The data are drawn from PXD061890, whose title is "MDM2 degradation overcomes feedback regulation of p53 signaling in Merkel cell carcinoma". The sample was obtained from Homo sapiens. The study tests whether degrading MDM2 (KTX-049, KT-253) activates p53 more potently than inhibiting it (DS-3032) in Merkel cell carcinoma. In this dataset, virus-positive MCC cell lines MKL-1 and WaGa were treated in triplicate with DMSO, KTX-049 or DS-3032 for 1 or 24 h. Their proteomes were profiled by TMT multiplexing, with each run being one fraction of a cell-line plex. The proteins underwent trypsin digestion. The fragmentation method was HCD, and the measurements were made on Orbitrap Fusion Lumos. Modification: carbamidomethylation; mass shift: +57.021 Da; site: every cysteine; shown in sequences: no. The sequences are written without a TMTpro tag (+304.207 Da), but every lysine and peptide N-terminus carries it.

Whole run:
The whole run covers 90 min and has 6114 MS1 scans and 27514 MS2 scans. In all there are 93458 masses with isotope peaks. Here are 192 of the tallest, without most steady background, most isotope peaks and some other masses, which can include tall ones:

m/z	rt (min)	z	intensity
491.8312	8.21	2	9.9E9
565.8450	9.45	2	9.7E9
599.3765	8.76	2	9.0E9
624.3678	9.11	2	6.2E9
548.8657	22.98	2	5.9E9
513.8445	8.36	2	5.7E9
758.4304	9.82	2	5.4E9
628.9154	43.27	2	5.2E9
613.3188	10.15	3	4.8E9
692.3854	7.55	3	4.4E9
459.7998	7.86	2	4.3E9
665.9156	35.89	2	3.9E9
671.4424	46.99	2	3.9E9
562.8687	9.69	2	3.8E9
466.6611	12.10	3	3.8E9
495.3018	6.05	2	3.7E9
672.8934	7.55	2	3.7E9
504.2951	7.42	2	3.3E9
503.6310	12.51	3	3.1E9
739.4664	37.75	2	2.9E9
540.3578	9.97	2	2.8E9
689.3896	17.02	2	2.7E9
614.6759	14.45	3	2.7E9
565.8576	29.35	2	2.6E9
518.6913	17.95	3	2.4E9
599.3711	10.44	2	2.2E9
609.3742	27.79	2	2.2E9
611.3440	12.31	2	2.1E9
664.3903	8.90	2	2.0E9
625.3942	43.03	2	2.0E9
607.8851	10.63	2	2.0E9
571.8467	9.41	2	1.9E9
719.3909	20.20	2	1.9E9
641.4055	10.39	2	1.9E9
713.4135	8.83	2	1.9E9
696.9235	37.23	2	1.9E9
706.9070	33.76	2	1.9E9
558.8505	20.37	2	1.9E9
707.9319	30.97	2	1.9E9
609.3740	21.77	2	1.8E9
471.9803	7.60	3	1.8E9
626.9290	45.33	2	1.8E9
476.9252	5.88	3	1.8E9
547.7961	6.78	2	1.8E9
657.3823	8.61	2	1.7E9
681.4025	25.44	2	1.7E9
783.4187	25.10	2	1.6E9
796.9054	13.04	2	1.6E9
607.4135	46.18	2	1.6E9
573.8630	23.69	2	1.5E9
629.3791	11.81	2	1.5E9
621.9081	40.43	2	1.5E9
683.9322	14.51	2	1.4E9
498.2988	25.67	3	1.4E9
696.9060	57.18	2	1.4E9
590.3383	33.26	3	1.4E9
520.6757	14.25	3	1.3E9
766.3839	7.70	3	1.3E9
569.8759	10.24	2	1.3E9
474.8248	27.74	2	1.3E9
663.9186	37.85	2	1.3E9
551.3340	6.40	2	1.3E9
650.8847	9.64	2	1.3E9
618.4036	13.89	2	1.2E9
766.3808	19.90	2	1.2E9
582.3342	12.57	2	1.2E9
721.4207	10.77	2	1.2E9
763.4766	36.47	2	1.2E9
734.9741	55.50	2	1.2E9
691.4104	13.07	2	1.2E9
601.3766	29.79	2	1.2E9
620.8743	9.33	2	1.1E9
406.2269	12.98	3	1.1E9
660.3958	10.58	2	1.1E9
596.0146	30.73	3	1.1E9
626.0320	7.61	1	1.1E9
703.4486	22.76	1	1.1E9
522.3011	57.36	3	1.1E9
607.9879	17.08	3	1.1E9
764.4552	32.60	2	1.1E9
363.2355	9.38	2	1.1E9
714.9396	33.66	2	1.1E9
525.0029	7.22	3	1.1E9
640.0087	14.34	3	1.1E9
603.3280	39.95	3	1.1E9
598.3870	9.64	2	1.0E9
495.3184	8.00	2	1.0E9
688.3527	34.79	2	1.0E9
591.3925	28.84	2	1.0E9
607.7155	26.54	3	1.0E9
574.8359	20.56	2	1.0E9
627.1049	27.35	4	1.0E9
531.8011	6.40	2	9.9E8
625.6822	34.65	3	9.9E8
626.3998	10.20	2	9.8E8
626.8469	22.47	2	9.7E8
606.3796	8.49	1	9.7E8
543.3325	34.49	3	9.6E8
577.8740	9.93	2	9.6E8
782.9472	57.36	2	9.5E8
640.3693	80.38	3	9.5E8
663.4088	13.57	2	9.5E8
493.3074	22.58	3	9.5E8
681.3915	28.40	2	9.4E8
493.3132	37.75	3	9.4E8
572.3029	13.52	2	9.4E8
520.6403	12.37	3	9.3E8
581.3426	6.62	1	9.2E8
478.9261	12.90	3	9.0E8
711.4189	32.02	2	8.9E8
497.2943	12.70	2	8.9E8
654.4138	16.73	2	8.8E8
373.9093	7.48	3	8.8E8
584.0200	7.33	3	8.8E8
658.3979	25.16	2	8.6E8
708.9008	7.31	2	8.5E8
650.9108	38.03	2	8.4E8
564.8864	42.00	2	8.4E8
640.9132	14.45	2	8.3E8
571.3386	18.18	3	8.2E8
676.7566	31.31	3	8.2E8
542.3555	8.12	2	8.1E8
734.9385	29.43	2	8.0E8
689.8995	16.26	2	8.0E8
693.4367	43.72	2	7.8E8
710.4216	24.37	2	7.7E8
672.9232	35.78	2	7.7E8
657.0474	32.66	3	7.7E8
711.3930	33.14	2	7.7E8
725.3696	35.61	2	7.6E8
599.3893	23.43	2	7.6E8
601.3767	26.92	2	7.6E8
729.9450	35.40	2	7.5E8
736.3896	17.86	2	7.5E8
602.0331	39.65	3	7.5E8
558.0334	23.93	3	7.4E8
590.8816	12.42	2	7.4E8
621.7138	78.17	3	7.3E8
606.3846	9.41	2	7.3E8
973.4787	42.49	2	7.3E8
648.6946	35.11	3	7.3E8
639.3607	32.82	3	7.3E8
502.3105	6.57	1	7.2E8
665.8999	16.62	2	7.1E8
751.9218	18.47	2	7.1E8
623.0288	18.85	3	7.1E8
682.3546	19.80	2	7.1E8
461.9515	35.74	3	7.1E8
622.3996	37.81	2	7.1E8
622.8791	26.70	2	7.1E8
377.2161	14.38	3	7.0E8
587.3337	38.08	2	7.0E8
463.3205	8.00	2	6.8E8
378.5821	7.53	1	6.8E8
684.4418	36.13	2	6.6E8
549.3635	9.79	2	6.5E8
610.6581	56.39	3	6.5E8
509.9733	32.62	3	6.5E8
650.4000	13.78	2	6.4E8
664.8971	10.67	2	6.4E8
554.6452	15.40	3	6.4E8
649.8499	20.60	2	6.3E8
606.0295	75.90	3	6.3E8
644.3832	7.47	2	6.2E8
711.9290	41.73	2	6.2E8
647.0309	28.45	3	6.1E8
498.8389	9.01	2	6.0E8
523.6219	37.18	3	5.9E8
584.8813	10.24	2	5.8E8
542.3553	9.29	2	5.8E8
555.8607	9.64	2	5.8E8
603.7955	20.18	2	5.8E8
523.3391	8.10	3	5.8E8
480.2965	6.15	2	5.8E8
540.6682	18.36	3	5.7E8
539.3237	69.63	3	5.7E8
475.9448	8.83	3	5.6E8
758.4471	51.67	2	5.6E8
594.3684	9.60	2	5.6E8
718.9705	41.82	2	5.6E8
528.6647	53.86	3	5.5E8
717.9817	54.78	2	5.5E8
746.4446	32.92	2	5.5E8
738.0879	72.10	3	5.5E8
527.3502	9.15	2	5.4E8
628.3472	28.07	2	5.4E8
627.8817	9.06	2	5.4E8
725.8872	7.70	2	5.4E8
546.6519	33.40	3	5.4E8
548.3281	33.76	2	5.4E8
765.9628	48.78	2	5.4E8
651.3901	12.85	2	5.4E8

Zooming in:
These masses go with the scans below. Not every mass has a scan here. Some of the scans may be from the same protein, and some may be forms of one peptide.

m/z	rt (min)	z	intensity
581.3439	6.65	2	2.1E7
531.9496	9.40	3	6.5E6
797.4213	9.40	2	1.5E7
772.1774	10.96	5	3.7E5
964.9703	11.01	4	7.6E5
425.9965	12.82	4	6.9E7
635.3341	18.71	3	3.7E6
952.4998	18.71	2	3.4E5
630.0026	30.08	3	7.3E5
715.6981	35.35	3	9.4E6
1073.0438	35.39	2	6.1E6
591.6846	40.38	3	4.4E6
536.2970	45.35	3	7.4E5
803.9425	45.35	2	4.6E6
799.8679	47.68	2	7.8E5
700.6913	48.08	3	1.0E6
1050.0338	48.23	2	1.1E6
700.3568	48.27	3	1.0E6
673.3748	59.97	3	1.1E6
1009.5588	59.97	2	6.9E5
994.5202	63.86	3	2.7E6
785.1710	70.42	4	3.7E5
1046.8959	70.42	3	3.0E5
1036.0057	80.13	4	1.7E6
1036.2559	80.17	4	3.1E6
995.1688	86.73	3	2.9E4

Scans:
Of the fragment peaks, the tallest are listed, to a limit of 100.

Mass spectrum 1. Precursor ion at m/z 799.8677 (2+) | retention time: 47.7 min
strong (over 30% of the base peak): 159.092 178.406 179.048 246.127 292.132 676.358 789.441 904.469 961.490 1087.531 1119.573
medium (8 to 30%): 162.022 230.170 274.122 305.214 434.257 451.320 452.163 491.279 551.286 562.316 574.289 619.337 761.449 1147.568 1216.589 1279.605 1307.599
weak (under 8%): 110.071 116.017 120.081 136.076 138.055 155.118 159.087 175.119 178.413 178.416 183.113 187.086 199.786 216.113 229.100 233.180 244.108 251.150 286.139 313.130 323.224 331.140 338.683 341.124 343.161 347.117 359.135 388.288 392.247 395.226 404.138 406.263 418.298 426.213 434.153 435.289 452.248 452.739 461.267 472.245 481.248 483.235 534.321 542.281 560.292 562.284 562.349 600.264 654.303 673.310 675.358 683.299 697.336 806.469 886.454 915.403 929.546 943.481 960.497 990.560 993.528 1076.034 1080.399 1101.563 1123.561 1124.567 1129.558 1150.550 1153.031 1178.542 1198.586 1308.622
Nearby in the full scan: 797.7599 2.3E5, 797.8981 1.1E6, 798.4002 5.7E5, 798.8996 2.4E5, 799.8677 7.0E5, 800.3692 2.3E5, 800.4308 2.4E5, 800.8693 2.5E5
Peak annotations: 179.05 (y1 +C); 292.13 (y2 +L); 452.16 (y3 +C); 434.26 (b1 +E); 491.28 (b2 +G); 562.32 (b3 +A); 619.34 (b4 +G); 676.36 (b5 +G); 789.44 (b6 +L); 904.47 (b7 +D); 961.49 (b8 +G); 1147.57 (b9 +W); 1307.60 (b10 +C); 274.12 (y2-H2O); 434.15 (y3-H2O); 886.45 (b7-H2O); 943.48 (b8-H2O); 1129.56 (b9-H2O); 406.26 (a1); 534.32 (a3); 761.45 (a6); 1119.57 (a9); 1279.61 (a10); 216.11 (int. GW-CO); 244.11 (int. GW); 286.14 (int. GLD); 343.16 (int. GGLD); 347.12 (int. WC); 359.14 (int. DGW); 404.14 (int. GWC); 159.09 (imm. W); 305.21 (cleaved tag)
Match: EGAGGLDGWCLC
ID confidence: 99%
From: Embryonal Fyn-associated substrate (EFS, O43281)

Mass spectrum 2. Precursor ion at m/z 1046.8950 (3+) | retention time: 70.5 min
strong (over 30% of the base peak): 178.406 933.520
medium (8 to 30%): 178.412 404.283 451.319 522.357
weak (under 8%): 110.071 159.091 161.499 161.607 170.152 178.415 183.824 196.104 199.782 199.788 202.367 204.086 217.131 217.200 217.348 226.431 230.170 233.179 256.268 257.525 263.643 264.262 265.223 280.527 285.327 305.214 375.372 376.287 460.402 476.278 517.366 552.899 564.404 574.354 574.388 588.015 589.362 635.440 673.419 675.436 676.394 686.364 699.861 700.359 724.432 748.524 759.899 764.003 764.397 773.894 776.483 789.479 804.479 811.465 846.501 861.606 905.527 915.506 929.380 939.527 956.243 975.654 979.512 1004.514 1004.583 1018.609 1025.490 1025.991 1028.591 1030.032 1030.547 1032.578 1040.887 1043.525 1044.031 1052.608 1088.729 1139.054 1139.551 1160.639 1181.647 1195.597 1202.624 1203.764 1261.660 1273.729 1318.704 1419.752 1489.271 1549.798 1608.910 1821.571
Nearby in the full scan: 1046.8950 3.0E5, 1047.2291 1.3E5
Peak annotations: 451.32 (y1 +K); 564.40 (y2 +L); 724.43 (y3 +C); 811.47 (y4 +S); 939.53 (y5 +Q); 1052.61 (y6 +L); 1181.65 (y7 +E); 1318.70 (y8 +H); 1419.75 (y9 +T); 476.28 (b2 +GN); 589.36 (b3 +L); 676.39 (b4 +S); 789.48 (b5 +L); 846.50 (b6 +G); 1032.58 (b7 +W); 1160.64 (b8 +Q); 1273.73 (b9 +L); 1043.53 (b16++); 1004.58 (a7); 1040.89 (precursor-NH3+++); 110.07 (imm. H); 159.09 (imm. W); 305.21 (cleaved tag); 1044.03 (b16++ isotope)
Match: GNLSLGWQLTSQETHELQSCLK via the M+1 peak
ID confidence: 99%
From: Probable helicase senataxin (SETX, Q7Z333)

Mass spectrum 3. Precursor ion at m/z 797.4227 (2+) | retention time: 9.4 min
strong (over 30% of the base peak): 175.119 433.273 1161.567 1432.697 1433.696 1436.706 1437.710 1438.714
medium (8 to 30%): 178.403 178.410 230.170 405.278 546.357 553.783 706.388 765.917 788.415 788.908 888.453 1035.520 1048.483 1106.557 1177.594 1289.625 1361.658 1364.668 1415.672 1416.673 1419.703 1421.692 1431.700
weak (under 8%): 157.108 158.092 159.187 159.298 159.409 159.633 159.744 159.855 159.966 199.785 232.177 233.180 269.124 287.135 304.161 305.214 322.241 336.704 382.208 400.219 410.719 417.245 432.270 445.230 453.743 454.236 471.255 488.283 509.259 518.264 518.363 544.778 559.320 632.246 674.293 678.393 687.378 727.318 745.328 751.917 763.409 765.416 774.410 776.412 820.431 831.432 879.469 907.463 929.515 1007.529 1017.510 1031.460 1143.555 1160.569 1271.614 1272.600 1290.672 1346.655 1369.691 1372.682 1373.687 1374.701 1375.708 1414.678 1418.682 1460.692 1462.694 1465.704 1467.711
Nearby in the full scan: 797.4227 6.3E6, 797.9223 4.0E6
Peak annotations: 175.12 (y1 +R); 304.16 (y2 +E); 417.25 (y3 +I); 488.28 (y4 +A); 559.32 (y5 +A); 687.38 (y6 +Q); 774.41 (y7 +S); 831.43 (y8 +G); 888.45 (y9 +G); 1048.48 (y10 +C); 1161.57 (y11 +L); 433.27 (b1 +Q); 546.36 (b2 +L); 706.39 (b3 +C); 763.41 (b4 +G); 820.43 (b5 +G); 907.46 (b6 +S); 1035.52 (b7 +Q); 1106.56 (b8 +A); 1177.59 (b9 +A); 1290.67 (b10 +I); 157.11 (y1-H2O); 158.09 (y1-NH3); 287.14 (y2-NH3); 400.22 (y3-NH3); 471.26 (y4-NH3); 1031.46 (y10-NH3); 1143.56 (y11-H2O); 1017.51 (b7-H2O); 1160.57 (b9-NH3); 405.28 (a1); 518.36 (a2); 678.39 (a3); 879.47 (a6); 1007.53 (a7); 788.42 (precursor-H2O++); 788.91 (precursor-NH3++); 305.21 (cleaved tag)
Match: QLCGGSQAAIER
ID confidence: 99%
From: Ran-binding protein 9 (RANBP9, Q96S59)

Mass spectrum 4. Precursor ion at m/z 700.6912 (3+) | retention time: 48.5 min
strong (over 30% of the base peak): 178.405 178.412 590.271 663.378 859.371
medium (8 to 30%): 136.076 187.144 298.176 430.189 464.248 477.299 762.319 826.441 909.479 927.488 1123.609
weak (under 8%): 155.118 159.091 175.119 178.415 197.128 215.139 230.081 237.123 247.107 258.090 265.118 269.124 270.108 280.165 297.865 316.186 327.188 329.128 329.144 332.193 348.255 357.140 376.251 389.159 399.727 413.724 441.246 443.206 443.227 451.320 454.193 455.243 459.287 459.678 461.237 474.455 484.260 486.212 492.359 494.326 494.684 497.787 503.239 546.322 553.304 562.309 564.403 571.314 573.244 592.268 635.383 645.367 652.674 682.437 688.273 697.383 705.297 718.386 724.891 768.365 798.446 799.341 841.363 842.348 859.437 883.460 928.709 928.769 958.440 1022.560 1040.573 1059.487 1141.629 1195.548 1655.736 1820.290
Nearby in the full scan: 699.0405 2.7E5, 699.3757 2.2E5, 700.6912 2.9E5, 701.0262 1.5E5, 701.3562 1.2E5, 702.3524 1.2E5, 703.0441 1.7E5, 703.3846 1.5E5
Peak annotations: 175.12 (y1 +R); 503.24 (y4 +PCA); 590.27 (y5 +S); 705.30 (y6 +D); 762.32 (y7 +G); 859.37 (y8 +P); 430.19 (y8++); 958.44 (y9 +V); 1059.49 (y10 +T); 376.25 (b1 +A); 477.30 (b2 +T); 663.38 (b3 +W); 826.44 (b4 +Y); 927.49 (b5 +T); 1040.57 (b6 +L); 1141.63 (b7 +T); 389.16 (y3-NH3); 486.21 (y4-NH3); 573.24 (y5-NH3); 688.27 (y6-NH3); 841.36 (y8-H2O); 842.35 (y8-NH3); 459.29 (b2-H2O); 645.37 (b3-H2O); 909.48 (b5-H2O); 1022.56 (b6-H2O); 1123.61 (b7-H2O); 348.26 (a1); 635.38 (a3); 798.45 (a4); 187.14 (int. TL-CO); 197.13 (int. VP); 215.14 (int. TL); 237.12 (int. YT-CO); 247.11 (int. YT-H2O); 258.09 (int. PC); 265.12 (int. YT); 270.11 (int. PGD); 280.17 (int. TVP-H2O); 298.18 (int. TVP); 316.19 (int. TLT); 329.13 (int. PCA); 357.14 (int. PGDS); 454.19 (int. PGDSP); 136.08 (imm. Y); 159.09 (imm. W)
Match: ATWYTLTVPGDSPCAR via the M+1 peak
ID confidence: 99%
From: Rab9 effector protein with kelch motifs (RABEPK, Q7Z6M1)

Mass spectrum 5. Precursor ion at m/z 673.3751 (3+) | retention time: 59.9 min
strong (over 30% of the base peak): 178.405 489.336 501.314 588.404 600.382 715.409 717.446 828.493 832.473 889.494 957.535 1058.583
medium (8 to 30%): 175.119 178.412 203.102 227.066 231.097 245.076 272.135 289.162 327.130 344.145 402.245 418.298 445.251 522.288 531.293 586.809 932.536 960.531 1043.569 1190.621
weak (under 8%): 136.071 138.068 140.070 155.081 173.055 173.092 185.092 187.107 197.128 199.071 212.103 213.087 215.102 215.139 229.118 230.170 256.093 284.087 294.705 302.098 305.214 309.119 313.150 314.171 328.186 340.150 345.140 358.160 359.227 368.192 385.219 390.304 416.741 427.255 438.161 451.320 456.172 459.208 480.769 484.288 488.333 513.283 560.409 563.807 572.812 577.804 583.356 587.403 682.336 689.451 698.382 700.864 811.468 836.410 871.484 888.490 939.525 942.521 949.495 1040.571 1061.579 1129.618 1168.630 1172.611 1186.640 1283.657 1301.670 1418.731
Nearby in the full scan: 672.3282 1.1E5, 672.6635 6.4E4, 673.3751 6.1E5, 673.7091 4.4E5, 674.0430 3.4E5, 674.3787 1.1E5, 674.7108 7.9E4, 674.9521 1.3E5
Peak annotations: 175.12 (y1 +R); 289.16 (y2 +N); 402.25 (y3 +I); 501.31 (y4 +V); 600.38 (y5 +V); 715.41 (y6 +D); 828.49 (y7 +I); 957.54 (y8 +E); 1058.58 (y9 +T); 1129.62 (y10 +A); 1186.64 (y11 +G); 1301.67 (y12 +D); 418.30 (b1 +L); 489.34 (b2 +A); 588.40 (b3 +V); 717.45 (b4 +E); 832.47 (b5 +D); 889.49 (b6 +G); 960.53 (b7 +A); 1061.58 (b8 +T); 1190.62 (b9 +E); 1418.73 (b11 +ID); 272.14 (y2-NH3); 385.22 (y3-NH3); 484.29 (y4-NH3); 583.36 (y5-NH3); 698.38 (y6-NH3); 811.47 (y7-NH3); 939.53 (y8-H2O); 1040.57 (y9-H2O); 1168.63 (y11-H2O); 1283.66 (y12-H2O); 871.48 (b6-H2O); 942.52 (b7-H2O); 1043.57 (b8-H2O); 1172.61 (b9-H2O); 390.30 (a1); 560.41 (a3); 689.45 (a4); 932.54 (a7); 155.08 (int. AT-H2O); 173.06 (int. DG); 173.09 (int. AT); 187.11 (int. DV-CO); 203.10 (int. TE-CO); 213.09 (int. TE-H2O); 215.10 (int. DV); 227.07 (int. ED-H2O); 229.12 (int. VE); 231.10 (int. TE); 245.08 (int. ED); 284.09 (int. EDG-H2O); 302.10 (int. EDG); 314.17 (int. DVV); 328.19 (int. IDV); 340.15 (int. EID-H2O); 344.15 (int. VED); 345.14 (int. DGAT); 358.16 (int. EID); 427.26 (int. IDVV); 459.21 (int. TEID); 305.21 (cleaved tag)
Match: LAVEDGATEIDVVINR
ID confidence: 99%
From: Deoxyribose-phosphate aldolase (DERA, Q9Y315)

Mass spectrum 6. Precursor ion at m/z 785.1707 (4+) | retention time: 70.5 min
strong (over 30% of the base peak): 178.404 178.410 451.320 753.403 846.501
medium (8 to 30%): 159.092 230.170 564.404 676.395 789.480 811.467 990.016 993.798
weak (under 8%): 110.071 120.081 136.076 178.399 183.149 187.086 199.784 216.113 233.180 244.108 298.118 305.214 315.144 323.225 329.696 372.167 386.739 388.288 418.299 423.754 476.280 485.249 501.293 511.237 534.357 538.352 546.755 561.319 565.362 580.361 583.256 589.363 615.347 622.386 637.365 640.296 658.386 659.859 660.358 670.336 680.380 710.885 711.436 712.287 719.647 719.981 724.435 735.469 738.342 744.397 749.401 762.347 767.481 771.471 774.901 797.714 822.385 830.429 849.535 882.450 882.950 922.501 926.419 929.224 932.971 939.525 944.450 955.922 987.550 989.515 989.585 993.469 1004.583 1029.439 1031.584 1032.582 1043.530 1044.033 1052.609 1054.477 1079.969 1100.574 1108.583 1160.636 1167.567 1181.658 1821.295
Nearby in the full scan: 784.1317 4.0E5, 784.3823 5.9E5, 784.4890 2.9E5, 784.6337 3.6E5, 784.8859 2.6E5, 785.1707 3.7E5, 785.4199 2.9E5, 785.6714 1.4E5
Peak annotations: 451.32 (y1 +K); 564.40 (y2 +L); 724.44 (y3 +C); 811.47 (y4 +S); 939.53 (y5 +Q); 1052.61 (y6 +L); 1181.66 (y7 +E); 659.86 (y8++ +H); 774.90 (y10++ +ET); 882.45 (y12++ +SQ); 932.97 (y13++ +T); 989.52 (y14++ +L); 476.28 (b2 +GN); 589.36 (b3 +L); 676.40 (b4 +S); 789.48 (b5 +L); 846.50 (b6 +G); 1032.58 (b7 +W); 1160.64 (b8 +Q); 1043.53 (b16++); 922.50 (y5-NH3); 658.39 (b4-H2O); 771.47 (b5-H2O); 1004.58 (a7); 372.17 (int. GWQ); 485.25 (int. LGWQ); 110.07 (imm. H); 159.09 (imm. W); 305.21 (cleaved tag); 660.36 (y8++ isotope); 882.95 (y12++ isotope); 1044.03 (b16++ isotope)
Match: GNLSLGWQLTSQETHELQSCLK
ID confidence: 99%
From: Probable helicase senataxin (SETX, Q7Z333)

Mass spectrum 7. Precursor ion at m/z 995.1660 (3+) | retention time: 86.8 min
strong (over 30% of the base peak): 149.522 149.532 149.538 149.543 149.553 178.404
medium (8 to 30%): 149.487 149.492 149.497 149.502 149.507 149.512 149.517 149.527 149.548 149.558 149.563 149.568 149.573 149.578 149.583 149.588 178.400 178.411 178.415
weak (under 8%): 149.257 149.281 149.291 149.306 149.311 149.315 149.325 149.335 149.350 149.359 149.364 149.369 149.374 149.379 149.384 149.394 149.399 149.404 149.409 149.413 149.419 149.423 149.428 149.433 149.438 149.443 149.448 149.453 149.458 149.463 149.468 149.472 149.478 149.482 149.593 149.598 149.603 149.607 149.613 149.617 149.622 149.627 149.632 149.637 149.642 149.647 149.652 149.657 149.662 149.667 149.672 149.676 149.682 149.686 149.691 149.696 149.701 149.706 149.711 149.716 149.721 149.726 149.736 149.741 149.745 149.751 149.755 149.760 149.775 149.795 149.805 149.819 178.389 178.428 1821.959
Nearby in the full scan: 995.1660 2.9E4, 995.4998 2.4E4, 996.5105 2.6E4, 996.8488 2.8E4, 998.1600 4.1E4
Peak annotations: no assignments
Match: no peptide assigned

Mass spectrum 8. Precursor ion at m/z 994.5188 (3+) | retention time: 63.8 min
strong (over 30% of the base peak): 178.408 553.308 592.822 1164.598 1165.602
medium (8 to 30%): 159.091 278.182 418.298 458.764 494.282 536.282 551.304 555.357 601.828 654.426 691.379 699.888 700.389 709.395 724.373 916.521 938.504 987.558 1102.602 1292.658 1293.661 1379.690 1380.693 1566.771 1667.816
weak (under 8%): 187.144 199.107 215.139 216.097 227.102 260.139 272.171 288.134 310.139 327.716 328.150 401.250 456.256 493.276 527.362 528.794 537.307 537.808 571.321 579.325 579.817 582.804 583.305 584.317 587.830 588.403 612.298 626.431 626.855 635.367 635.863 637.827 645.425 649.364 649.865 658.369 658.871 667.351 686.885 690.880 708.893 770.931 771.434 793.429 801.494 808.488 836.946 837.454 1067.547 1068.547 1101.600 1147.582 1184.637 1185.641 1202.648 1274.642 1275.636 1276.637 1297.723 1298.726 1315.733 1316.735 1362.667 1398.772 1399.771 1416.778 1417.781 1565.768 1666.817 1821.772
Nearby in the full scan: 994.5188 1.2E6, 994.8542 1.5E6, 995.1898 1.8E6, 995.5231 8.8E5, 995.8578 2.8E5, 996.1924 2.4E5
Peak annotations: 272.17 (y2 +PR); 456.26 (y4 +PS); 553.31 (y5 +P); 667.35 (y6 +N); 724.37 (y7 +G); 837.45 (y8 +L); 938.50 (y9 +T); 1067.55 (y10 +E); 1164.60 (y11 +P); 582.80 (y11++); 1292.66 (y12 +Q); 1379.69 (y13 +S); 1565.77 (y14 +W); 1666.82 (y15 +T); 418.30 (b1 +L); 555.36 (b2 +H); 278.18 (b2++); 654.43 (b3 +V); 327.72 (b3++); 801.49 (b4 +F); 401.25 (b4++); 916.52 (b5 +D); 458.76 (b5++); 987.56 (b6 +A); 494.28 (b6++); 1101.60 (b7 +N); 551.30 (b7++); 1202.65 (b8 +T); 601.83 (b8++); 1315.73 (b9 +L); 658.37 (b9++); 1416.78 (b10 +T); 708.89 (b10++); 536.28 (y5-NH3); 1147.58 (y11-NH3); 1274.64 (y12-H2O); 1275.64 (y12-NH3); 637.83 (y12-H2O++); 1362.67 (y13-NH3); 1184.64 (b8-H2O); 592.82 (b8-H2O++); 1297.72 (b9-H2O); 649.36 (b9-H2O++); 1398.77 (b10-H2O); 699.89 (b10-H2O++); 527.36 (a2); 626.43 (a3); 187.14 (int. TL-CO); 199.11 (int. PE-CO); 215.14 (int. TL); 216.10 (int. NT); 227.10 (int. PE); 260.14 (int. TW-CO); 288.13 (int. TW); 310.14 (int. PET-H2O); 328.15 (int. PET); 612.30 (int. PETLGN); 159.09 (imm. W); 649.87 (b9-H2O++ isotope); 658.87 (b9++ isotope); 700.39 (b10-H2O++ isotope); 709.40 (b10++ isotope); 1068.55 (y10 isotope); 1102.60 (b7 isotope); 1165.60 (y11 isotope); 1276.64 (y12-NH3 isotope); 1293.66 (y12 isotope); 1298.73 (b9-H2O isotope); 1316.74 (b9 isotope); 1380.69 (y13 isotope); 1399.77 (b10-H2O isotope); 1417.78 (b10 isotope); 1566.77 (y14 isotope)
Match: LHVFDANTLTWSQPETLGNPPSPR
ID confidence: 99%
From: Rab9 effector protein with kelch motifs (RABEPK, Q7Z6M1)

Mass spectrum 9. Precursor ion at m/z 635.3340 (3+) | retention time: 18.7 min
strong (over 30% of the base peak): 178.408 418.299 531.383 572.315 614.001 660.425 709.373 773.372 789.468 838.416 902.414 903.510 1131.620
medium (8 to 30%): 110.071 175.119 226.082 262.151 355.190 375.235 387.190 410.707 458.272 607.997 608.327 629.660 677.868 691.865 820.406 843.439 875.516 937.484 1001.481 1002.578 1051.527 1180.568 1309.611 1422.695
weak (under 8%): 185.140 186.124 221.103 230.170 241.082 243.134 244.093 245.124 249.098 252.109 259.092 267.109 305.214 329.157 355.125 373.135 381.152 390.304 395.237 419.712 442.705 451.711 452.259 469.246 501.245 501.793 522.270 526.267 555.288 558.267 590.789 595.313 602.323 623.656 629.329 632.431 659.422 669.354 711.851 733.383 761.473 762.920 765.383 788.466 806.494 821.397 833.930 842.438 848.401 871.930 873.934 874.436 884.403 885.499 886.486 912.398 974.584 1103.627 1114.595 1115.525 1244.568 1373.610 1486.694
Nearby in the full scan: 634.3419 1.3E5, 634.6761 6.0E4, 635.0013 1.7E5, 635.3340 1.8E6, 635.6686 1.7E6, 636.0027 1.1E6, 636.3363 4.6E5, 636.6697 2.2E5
Peak annotations: 175.12 (y1 +R); 262.15 (y2 +S); 375.24 (y3 +I); 522.27 (y4 +M(+15.99)); 773.37 (y6 +HN); 387.19 (y6++); 902.41 (y7 +E); 451.71 (y7++); 1001.48 (y8 +V); 501.25 (y8++); 1115.53 (y9 +N); 558.27 (y9++); 1244.57 (y10 +E); 1373.61 (y11 +E); 1486.69 (y12 +L); 418.30 (b1 +L); 531.38 (b2 +L); 660.43 (b3 +E); 789.47 (b4 +E); 903.51 (b5 +N); 1002.58 (b6 +V); 1131.62 (b7 +E); 691.87 (b9++ +HN); 765.38 (b10++ +M(+15.99)); 245.12 (y2-NH3); 458.27 (y4-CH4SO); 572.32 (y5-CH4SO); 709.37 (y6-CH4SO); 355.19 (y6-CH4SO++); 838.42 (y7-CH4SO); 884.40 (y7-H2O); 419.71 (y7-CH4SO++); 442.71 (y7-H2O++); 937.48 (y8-CH4SO); 469.25 (y8-CH4SO++); 1051.53 (y9-CH4SO); 526.27 (y9-CH4SO++); 1180.57 (y10-CH4SO); 1309.61 (y11-CH4SO); 1422.70 (y12-CH4SO); 885.50 (b5-H2O); 886.49 (b5-NH3); 1114.60 (b7-NH3); 390.30 (a1); 632.43 (a3); 761.47 (a4); 875.52 (a5); 974.58 (a6); 1103.63 (a7); 614.00 (precursor-CH4SO+++); 629.33 (precursor-H2O+++); 629.66 (precursor-NH3+++); 226.08 (int. EN-H2O); 241.08 (int. EE-H2O); 243.13 (int. LE); 244.09 (int. EN); 249.10 (int. EH-H2O); 252.11 (int. HN); 259.09 (int. EE); 267.11 (int. EH); 355.13 (int. EEN-H2O); 373.14 (int. EEN); 381.15 (int. EHN); 110.07 (imm. H); 305.21 (cleaved tag)
Match: LLEENVEHNM(+15.99)ISR
ID confidence: 99%
From: Probable helicase senataxin (SETX, Q7Z333)

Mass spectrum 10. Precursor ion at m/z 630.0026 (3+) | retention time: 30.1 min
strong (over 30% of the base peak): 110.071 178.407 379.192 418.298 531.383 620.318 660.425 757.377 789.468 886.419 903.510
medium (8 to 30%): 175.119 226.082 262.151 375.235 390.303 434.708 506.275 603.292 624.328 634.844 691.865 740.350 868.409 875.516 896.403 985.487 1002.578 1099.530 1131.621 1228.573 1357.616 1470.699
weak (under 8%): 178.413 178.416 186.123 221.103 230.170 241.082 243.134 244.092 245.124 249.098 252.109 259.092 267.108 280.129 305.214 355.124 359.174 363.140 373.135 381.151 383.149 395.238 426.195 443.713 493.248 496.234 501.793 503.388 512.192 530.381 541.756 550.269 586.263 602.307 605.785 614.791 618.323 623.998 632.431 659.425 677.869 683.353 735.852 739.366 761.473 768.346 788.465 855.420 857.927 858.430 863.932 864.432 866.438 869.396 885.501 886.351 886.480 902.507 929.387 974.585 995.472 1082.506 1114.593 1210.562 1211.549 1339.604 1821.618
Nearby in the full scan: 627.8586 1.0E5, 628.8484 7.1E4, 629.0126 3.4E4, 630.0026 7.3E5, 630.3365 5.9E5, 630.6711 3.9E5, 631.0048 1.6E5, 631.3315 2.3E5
Compared with scan 9, this peptide measures about 15.99 Da lighter. Recurring here: scan 9's b4, b5, b6, b7, b9++, y1, y2 and y3. Shifted by that mass, divided by the ion's charge: that scan's y4 to 506.28, y6 to 757.38, y6++ to 379.19, y7 to 886.42, y7++ to 443.71.
Peak annotations: 175.12 (y1 +R); 262.15 (y2 +S); 375.24 (y3 +I); 506.28 (y4 +M); 620.32 (y5 +N); 757.38 (y6 +H); 379.19 (y6++); 886.42 (y7 +E); 443.71 (y7++); 985.49 (y8 +V); 493.25 (y8++); 1099.53 (y9 +N); 550.27 (y9++); 1228.57 (y10 +E); 614.79 (y10++); 1357.62 (y11 +E); 1470.70 (y12 +L); 735.85 (y12++); 418.30 (b1 +L); 531.38 (b2 +L); 660.43 (b3 +E); 789.47 (b4 +E); 903.51 (b5 +N); 1002.58 (b6 +V); 1131.62 (b7 +E); 634.84 (b8++ +H); 691.87 (b9++ +N); 245.12 (y2-NH3); 602.31 (y5-H2O); 603.29 (y5-NH3); 739.37 (y6-H2O); 740.35 (y6-NH3); 868.41 (y7-H2O); 869.40 (y7-NH3); 434.71 (y7-H2O++); 1082.51 (y9-NH3); 541.76 (y9-NH3++); 1210.56 (y10-H2O); 1211.55 (y10-NH3); 605.79 (y10-H2O++); 1339.60 (y11-H2O); 885.50 (b5-H2O); 886.48 (b5-NH3); 1114.59 (b7-NH3); 683.35 (b9-NH3++); 390.30 (a1); 503.39 (a2); 632.43 (a3); 761.47 (a4); 875.52 (a5); 974.59 (a6); 624.00 (precursor-H2O+++); 624.33 (precursor-NH3+++); 226.08 (int. EN-H2O); 241.08 (int. EE-H2O); 243.13 (int. LE); 244.09 (int. EN); 249.10 (int. EH-H2O); 252.11 (int. HN); 259.09 (int. EE); 267.11 (int. EH); 355.12 (int. EEN-H2O); 359.17 (int. NMI); 363.14 (int. EHN-H2O); 373.14 (int. EEN); 381.15 (int. EHN); 383.15 (int. HNM); 496.23 (int. HNMI); 512.19 (int. EHNM); 110.07 (imm. H); 305.21 (cleaved tag)
Match: LLEENVEHNMISR
ID confidence: 99%
From: Probable helicase senataxin (SETX, Q7Z333)

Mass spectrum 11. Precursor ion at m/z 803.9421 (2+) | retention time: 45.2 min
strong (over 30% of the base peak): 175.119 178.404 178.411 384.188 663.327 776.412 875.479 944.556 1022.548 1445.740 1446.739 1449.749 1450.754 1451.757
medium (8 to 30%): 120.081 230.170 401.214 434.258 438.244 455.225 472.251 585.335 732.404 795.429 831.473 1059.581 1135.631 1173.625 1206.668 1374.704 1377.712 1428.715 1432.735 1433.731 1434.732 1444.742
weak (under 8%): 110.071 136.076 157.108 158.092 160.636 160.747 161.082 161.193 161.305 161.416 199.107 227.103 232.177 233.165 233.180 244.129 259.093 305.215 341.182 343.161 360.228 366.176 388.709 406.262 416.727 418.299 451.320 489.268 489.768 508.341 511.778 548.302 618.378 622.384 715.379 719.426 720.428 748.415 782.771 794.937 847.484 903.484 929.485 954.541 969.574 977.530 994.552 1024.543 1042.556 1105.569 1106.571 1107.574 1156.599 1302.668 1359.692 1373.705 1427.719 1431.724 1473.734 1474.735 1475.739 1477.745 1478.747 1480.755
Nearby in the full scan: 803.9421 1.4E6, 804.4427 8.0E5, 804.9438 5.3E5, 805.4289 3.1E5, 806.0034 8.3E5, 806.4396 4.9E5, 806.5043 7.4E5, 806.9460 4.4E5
Peak annotations: 175.12 (y1 +R); 401.21 (y3 +PE); 472.25 (y4 +A); 585.34 (y5 +L); 732.40 (y6 +F); 831.47 (y7 +V); 944.56 (y8 +L); 1059.58 (y9 +D); 1173.63 (y10 +N); 434.26 (b1 +E); 548.30 (b2 +N); 663.33 (b3 +D); 776.41 (b4 +L); 875.48 (b5 +V); 1022.55 (b6 +F); 1135.63 (b7 +L); 1206.67 (b8 +A); 157.11 (y1-H2O); 158.09 (y1-NH3); 384.19 (y3-NH3); 455.23 (y4-NH3); 715.38 (y6-NH3); 1042.56 (y9-NH3); 1156.60 (y10-NH3); 406.26 (a1); 748.42 (a4); 847.48 (a5); 994.55 (a6); 794.94 (precursor-H2O++); 795.43 (precursor-NH3++); 199.11 (int. PE-CO); 227.10 (int. PE); 343.16 (int. NDL); 360.23 (int. LVF); 120.08 (imm. F); 305.22 (cleaved tag)
Match: ENDLVFLAPER
ID confidence: 99%
From: Probable helicase senataxin (SETX, Q7Z333)

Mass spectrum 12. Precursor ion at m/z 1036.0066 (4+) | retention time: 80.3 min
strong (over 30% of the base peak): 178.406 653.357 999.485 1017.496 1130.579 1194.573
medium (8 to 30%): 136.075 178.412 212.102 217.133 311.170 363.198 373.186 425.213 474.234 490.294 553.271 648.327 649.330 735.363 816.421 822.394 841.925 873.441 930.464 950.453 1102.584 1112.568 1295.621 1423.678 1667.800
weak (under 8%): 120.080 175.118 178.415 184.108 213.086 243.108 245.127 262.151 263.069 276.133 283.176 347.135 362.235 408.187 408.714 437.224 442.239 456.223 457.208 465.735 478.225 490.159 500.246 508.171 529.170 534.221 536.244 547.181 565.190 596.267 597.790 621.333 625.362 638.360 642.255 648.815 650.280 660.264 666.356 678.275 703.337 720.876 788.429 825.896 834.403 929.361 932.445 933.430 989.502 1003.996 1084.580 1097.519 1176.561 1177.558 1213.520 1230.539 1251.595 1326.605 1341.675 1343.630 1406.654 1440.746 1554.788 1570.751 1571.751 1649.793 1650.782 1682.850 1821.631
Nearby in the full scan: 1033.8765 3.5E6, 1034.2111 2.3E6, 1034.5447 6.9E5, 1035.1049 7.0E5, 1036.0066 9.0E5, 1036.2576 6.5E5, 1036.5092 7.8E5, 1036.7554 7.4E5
Peak annotations: 175.12 (y1 +R); 262.15 (y2 +S); 363.20 (y3 +T); 478.23 (y4 +D); 648.33 (y6 +GL); 735.36 (y7 +S); 822.39 (y8 +S); 950.45 (y9 +Q); 1097.52 (y10 +F); 1194.57 (y11 +P); 597.79 (y11++); 1295.62 (y12 +T); 1423.68 (y13 +Q); 1570.75 (y14 +F); 1667.80 (y15 +P); 834.40 (y15++); 362.24 (b1 +G); 490.29 (b2 +Q); 653.36 (b3 +Y); 816.42 (b4 +Y); 873.44 (b5 +G); 930.46 (b6 +G); 1017.50 (b7 +S); 1130.58 (b8 +L); 1341.68 (b10 +PN); 1440.75 (b11 +V); 1554.79 (b12 +N); 1682.85 (b13 +Q); 245.13 (y2-NH3); 932.45 (y9-H2O); 933.43 (y9-NH3); 1176.56 (y11-H2O); 1406.65 (y13-NH3); 703.34 (y13-H2O++); 1649.79 (y15-H2O); 1650.78 (y15-NH3); 825.90 (y15-NH3++); 999.49 (b7-H2O); 1112.57 (b8-H2O); 625.36 (a3); 788.43 (a4); 989.50 (a7); 1102.58 (a8); 184.11 (int. PN-CO); 212.10 (int. PN); 243.11 (int. NQ); 263.07 (int. M(+15.99)D); 276.13 (int. FQ); 311.17 (int. PNV); 373.19 (int. PFQ); 425.21 (int. PNVN); 456.22 (int. NVNQ); 474.23 (int. PFQT); 553.27 (int. PNVNQ); 666.36 (int. PNVNQI); 120.08 (imm. F); 136.08 (imm. Y); 649.33 (y6 isotope); 1177.56 (y11-H2O isotope); 1571.75 (y14 isotope)
Match: GQYYGGSLPNVNQIGSGTM(+15.99)DLPFQTPFQSSGLDTSR via the M+1 peak
ID confidence: 99%
From: CREB-regulated transcription coactivator 1 (CRTC1, Q6UUV9)

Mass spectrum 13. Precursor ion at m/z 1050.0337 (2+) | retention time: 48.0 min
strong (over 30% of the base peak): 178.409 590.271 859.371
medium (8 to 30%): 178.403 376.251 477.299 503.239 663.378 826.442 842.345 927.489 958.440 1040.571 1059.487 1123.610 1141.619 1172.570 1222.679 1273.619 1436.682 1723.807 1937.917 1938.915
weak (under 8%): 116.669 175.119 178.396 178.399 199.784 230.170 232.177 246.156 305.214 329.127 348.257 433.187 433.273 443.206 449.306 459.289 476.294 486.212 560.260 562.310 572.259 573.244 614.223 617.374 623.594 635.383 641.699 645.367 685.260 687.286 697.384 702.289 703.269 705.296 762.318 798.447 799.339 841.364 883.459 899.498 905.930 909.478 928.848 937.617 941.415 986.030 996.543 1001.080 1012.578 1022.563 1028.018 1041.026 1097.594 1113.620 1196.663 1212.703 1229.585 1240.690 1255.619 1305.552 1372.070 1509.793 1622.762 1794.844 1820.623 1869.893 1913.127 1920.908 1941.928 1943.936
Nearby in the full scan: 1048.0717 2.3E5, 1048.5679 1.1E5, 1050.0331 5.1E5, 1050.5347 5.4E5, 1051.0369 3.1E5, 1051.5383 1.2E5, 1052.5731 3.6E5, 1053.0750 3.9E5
Peak annotations: 175.12 (y1 +R); 246.16 (y2 +A); 503.24 (y4 +PC); 590.27 (y5 +S); 705.30 (y6 +D); 762.32 (y7 +G); 859.37 (y8 +P); 958.44 (y9 +V); 1059.49 (y10 +T); 1172.57 (y11 +L); 1273.62 (y12 +T); 1436.68 (y13 +Y); 1622.76 (y14 +W); 1723.81 (y15 +T); 376.25 (b1 +A); 477.30 (b2 +T); 663.38 (b3 +W); 826.44 (b4 +Y); 927.49 (b5 +T); 1040.57 (b6 +L); 1141.62 (b7 +T); 1240.69 (b8 +V); 1509.79 (b11 +PGD); 486.21 (y4-NH3); 572.26 (y5-H2O); 573.24 (y5-NH3); 687.29 (y6-H2O); 841.36 (y8-H2O); 842.35 (y8-NH3); 941.42 (y9-NH3); 1255.62 (y12-H2O); 459.29 (b2-H2O); 645.37 (b3-H2O); 909.48 (b5-H2O); 1022.56 (b6-H2O); 1123.61 (b7-H2O); 1222.68 (b8-H2O); 348.26 (a1); 449.31 (a2); 635.38 (a3); 798.45 (a4); 899.50 (a5); 1012.58 (a6); 1113.62 (a7); 1041.03 (precursor-H2O++); 329.13 (int. PCA); 614.22 (int. PGDSPC); 305.21 (cleaved tag)
Match: ATWYTLTVPGDSPCAR
ID confidence: 99%
From: Rab9 effector protein with kelch motifs (RABEPK, Q7Z6M1)

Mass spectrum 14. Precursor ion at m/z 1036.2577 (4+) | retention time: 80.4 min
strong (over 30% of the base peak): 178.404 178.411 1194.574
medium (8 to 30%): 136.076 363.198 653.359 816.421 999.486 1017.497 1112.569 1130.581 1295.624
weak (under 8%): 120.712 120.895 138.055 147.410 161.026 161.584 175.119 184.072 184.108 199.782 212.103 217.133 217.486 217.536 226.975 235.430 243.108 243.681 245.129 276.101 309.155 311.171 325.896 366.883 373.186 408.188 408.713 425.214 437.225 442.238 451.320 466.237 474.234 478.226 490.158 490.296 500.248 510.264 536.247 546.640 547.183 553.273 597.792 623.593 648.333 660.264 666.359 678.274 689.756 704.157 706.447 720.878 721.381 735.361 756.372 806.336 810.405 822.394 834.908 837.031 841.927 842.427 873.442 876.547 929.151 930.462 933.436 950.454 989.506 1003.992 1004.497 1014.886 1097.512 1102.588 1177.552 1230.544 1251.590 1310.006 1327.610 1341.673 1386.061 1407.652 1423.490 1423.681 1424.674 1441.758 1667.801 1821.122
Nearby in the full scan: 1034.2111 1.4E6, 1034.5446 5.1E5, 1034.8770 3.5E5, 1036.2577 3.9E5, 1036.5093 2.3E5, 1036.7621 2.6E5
Peak annotations: 175.12 (y1 +R); 363.20 (y3 +TS); 478.23 (y4 +D); 648.33 (y6 +GL); 735.36 (y7 +S); 822.39 (y8 +S); 950.45 (y9 +Q); 1097.51 (y10 +F); 1194.57 (y11 +P); 597.79 (y11++); 1295.62 (y12 +T); 1423.68 (y13 +Q); 1667.80 (y15 +PF); 490.30 (b2 +GQ); 653.36 (b3 +Y); 816.42 (b4 +Y); 873.44 (b5 +G); 930.46 (b6 +G); 1017.50 (b7 +S); 1130.58 (b8 +L); 1341.67 (b10 +PN); 1177.55 (y11-NH3); 999.49 (b7-H2O); 1112.57 (b8-H2O); 989.51 (a7); 1102.59 (a8); 311.17 (int. PNV); 373.19 (int. PFQ); 425.21 (int. PNVN); 474.23 (int. PFQT); 553.27 (int. PNVNQ); 666.36 (int. PNVNQI); 136.08 (imm. Y); 1424.67 (y13 isotope)
Match: GQYYGGSLPNVNQIGSGTM(+15.99)DLPFQTPFQSSGLDTSR via the M+2 peak
ID confidence: 99%
From: CREB-regulated transcription coactivator 1 (CRTC1, Q6UUV9)

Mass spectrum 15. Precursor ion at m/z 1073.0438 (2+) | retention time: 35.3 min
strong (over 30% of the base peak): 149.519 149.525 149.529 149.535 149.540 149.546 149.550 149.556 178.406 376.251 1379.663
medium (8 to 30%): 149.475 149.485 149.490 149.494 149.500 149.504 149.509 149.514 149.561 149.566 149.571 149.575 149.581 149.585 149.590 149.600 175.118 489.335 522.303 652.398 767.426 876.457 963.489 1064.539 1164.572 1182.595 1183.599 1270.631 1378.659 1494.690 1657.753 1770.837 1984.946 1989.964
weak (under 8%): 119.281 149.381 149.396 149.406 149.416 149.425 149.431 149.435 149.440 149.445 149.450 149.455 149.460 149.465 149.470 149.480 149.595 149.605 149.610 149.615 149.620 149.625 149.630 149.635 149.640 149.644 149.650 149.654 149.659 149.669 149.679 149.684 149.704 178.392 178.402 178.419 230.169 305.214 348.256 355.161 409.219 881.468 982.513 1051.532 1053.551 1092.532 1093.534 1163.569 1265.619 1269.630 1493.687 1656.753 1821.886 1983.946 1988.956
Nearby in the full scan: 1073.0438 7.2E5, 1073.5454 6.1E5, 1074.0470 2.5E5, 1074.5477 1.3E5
Peak annotations: 175.12 (y1 +R); 409.22 (y3 +SF); 522.30 (y4 +L); 876.46 (y7 +PQE); 963.49 (y8 +S); 1092.53 (y9 +E); 1163.57 (y10 +A); 1378.66 (y12 +NT); 1493.69 (y13 +D); 1656.75 (y14 +Y); 376.25 (b1 +A); 489.34 (b2 +L); 652.40 (b3 +Y); 767.43 (b4 +D); 881.47 (b5 +N); 982.51 (b6 +T); 1053.55 (b7 +A); 1182.60 (b8 +E); 1269.63 (b9 +S); 348.26 (a1); 305.21 (cleaved tag); 1093.53 (y9 isotope); 1183.60 (b8 isotope); 1270.63 (b9 isotope)
Match: ALYDNTAESPQELSFR
ID confidence: 99%
From: Embryonal Fyn-associated substrate (EFS, O43281)

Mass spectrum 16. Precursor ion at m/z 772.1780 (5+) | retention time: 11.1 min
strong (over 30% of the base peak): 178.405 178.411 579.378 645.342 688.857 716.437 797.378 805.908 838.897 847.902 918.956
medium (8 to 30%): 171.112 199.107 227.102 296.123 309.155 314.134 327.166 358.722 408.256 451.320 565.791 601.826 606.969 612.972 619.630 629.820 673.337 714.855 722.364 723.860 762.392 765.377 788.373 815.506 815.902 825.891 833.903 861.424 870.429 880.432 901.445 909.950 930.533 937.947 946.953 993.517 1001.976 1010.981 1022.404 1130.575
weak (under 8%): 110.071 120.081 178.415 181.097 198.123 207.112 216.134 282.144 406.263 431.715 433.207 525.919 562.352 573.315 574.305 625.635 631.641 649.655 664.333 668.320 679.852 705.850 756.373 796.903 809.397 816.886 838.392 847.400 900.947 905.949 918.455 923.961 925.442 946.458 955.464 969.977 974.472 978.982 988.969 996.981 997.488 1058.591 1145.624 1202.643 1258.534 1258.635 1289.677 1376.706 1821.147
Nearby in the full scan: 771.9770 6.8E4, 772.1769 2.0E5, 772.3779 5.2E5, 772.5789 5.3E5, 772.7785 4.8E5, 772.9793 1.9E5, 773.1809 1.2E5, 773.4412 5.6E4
Peak annotations: 451.32 (y1 +K); 579.38 (y2 +Q); 716.44 (y3 +H); 358.72 (y3++); 815.51 (y4 +V); 408.26 (y4++); 930.53 (y5 +D); 1058.59 (y6 +Q); 1145.62 (y7 +S); 573.32 (y7++); 1202.64 (y8 +G); 601.83 (y8++); 1289.68 (y9 +S); 645.34 (y9++); 1376.71 (y10 +S); 688.86 (y10++); 762.39 (y11++ +F); 805.91 (y12++ +S); 870.43 (y13++ +E); 918.96 (y14++ +P); 612.97 (y14+++); 668.32 (y28^5); 406.26 (b1 +T); 722.36 (b4 +NSD); 809.40 (b5 +S); 880.43 (b6 +A); 993.52 (b7 +L); 1130.58 (b8 +H); 565.79 (b8++); 1258.64 (b9 +Q); 629.82 (b9++); 673.34 (b10++ +S); 723.86 (b11++ +T); 797.38 (b12++ +M(+15.99)); 847.90 (b13++ +T); 946.95 (b15++ +PT); 1010.98 (b16++ +Q); 562.35 (y2-NH3); 679.85 (y10-H2O++); 796.90 (y12-H2O++); 861.42 (y13-H2O++); 909.95 (y14-H2O++); 974.47 (y15-NH3++); 664.33 (b10-H2O++); 714.86 (b11-H2O++); 788.37 (b12-H2O++); 838.90 (b13-H2O++); 937.95 (b15-H2O++); 1001.98 (b16-H2O++); 171.11 (int. TP-CO); 181.10 (int. TP-H2O); 199.11 (int. TP); 227.10 (int. PE); 296.12 (int. PES-H2O); 309.16 (int. PTQ-H2O); 314.13 (int. PES); 327.17 (int. PTQ); 110.07 (imm. H); 120.08 (imm. F)
Match: TNSDSALHQSTM(+15.99)TPTQPESFSSGSQDVHQK
ID confidence: 99%
From: CREB-regulated transcription coactivator 1 (CRTC1, Q6UUV9)

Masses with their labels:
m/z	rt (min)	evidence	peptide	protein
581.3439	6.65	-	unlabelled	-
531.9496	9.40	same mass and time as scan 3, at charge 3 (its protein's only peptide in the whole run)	QLCGGSQAAIER	RANBP9 (rests on one peptide)
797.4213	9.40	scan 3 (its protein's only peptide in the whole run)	QLCGGSQAAIER	RANBP9 (rests on one peptide)
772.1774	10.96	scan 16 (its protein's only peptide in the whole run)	TNSDSALHQSTM(+15.99)TPTQPESFSSGSQDVHQK	CRTC1 (rests on one peptide)
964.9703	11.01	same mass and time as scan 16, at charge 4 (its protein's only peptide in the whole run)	TNSDSALHQSTM(+15.99)TPTQPESFSSGSQDVHQK	CRTC1 (rests on one peptide)
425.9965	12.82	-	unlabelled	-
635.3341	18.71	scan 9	LLEENVEHNM(+15.99)ISR	SETX
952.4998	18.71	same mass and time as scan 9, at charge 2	LLEENVEHNM(+15.99)ISR	SETX
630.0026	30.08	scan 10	LLEENVEHNMISR	SETX
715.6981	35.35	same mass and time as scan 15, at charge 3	ALYDNTAESPQELSFR	EFS
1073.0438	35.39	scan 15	ALYDNTAESPQELSFR	EFS
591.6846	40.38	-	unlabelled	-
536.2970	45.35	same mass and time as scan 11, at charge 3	ENDLVFLAPER	SETX
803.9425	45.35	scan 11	ENDLVFLAPER	SETX
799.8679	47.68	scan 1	EGAGGLDGWCLC	EFS
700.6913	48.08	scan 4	ATWYTLTVPGDSPCAR via the M+1 peak	RABEPK
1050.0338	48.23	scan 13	ATWYTLTVPGDSPCAR	RABEPK
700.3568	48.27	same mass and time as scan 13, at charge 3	ATWYTLTVPGDSPCAR	RABEPK
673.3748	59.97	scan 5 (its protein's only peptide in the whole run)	LAVEDGATEIDVVINR	DERA (rests on one peptide)
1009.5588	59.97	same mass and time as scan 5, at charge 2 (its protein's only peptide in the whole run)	LAVEDGATEIDVVINR	DERA (rests on one peptide)
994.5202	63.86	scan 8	LHVFDANTLTWSQPETLGNPPSPR	RABEPK
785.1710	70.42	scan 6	GNLSLGWQLTSQETHELQSCLK	SETX
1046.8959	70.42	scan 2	GNLSLGWQLTSQETHELQSCLK via the M+1 peak	SETX
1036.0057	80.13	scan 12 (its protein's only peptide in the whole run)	GQYYGGSLPNVNQIGSGTM(+15.99)DLPFQTPFQSSGLDTSR via the M+1 peak	CRTC1 (rests on one peptide)
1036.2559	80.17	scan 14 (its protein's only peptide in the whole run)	GQYYGGSLPNVNQIGSGTM(+15.99)DLPFQTPFQSSGLDTSR via the M+2 peak	CRTC1 (rests on one peptide)
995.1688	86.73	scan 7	unlabelled	-

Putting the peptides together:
- Scans 1 and 15: 2 peptides of Embryonal Fyn-associated substrate (EFS, O43281). These scans cover residues 12-27 and 38-49 of its 561 residues.
- Scans 2, 6, 9, 10 and 11: 3 peptides of Probable helicase senataxin (SETX, Q7Z333). These scans cover residues 568-589, 1807-1817 and 2236-2248 of its 2677 residues.
- Scans 4, 8 and 13: 2 peptides of Rab9 effector protein with kelch motifs (RABEPK, Q7Z6M1). These scans cover residues 16-31 and 170-193 of its 372 residues.
- Scans 12, 14 and 16: 2 peptides of CREB-regulated transcription coactivator 1 (CRTC1, Q6UUV9). These scans cover residues 58-93 and 149-178 of its 634 residues.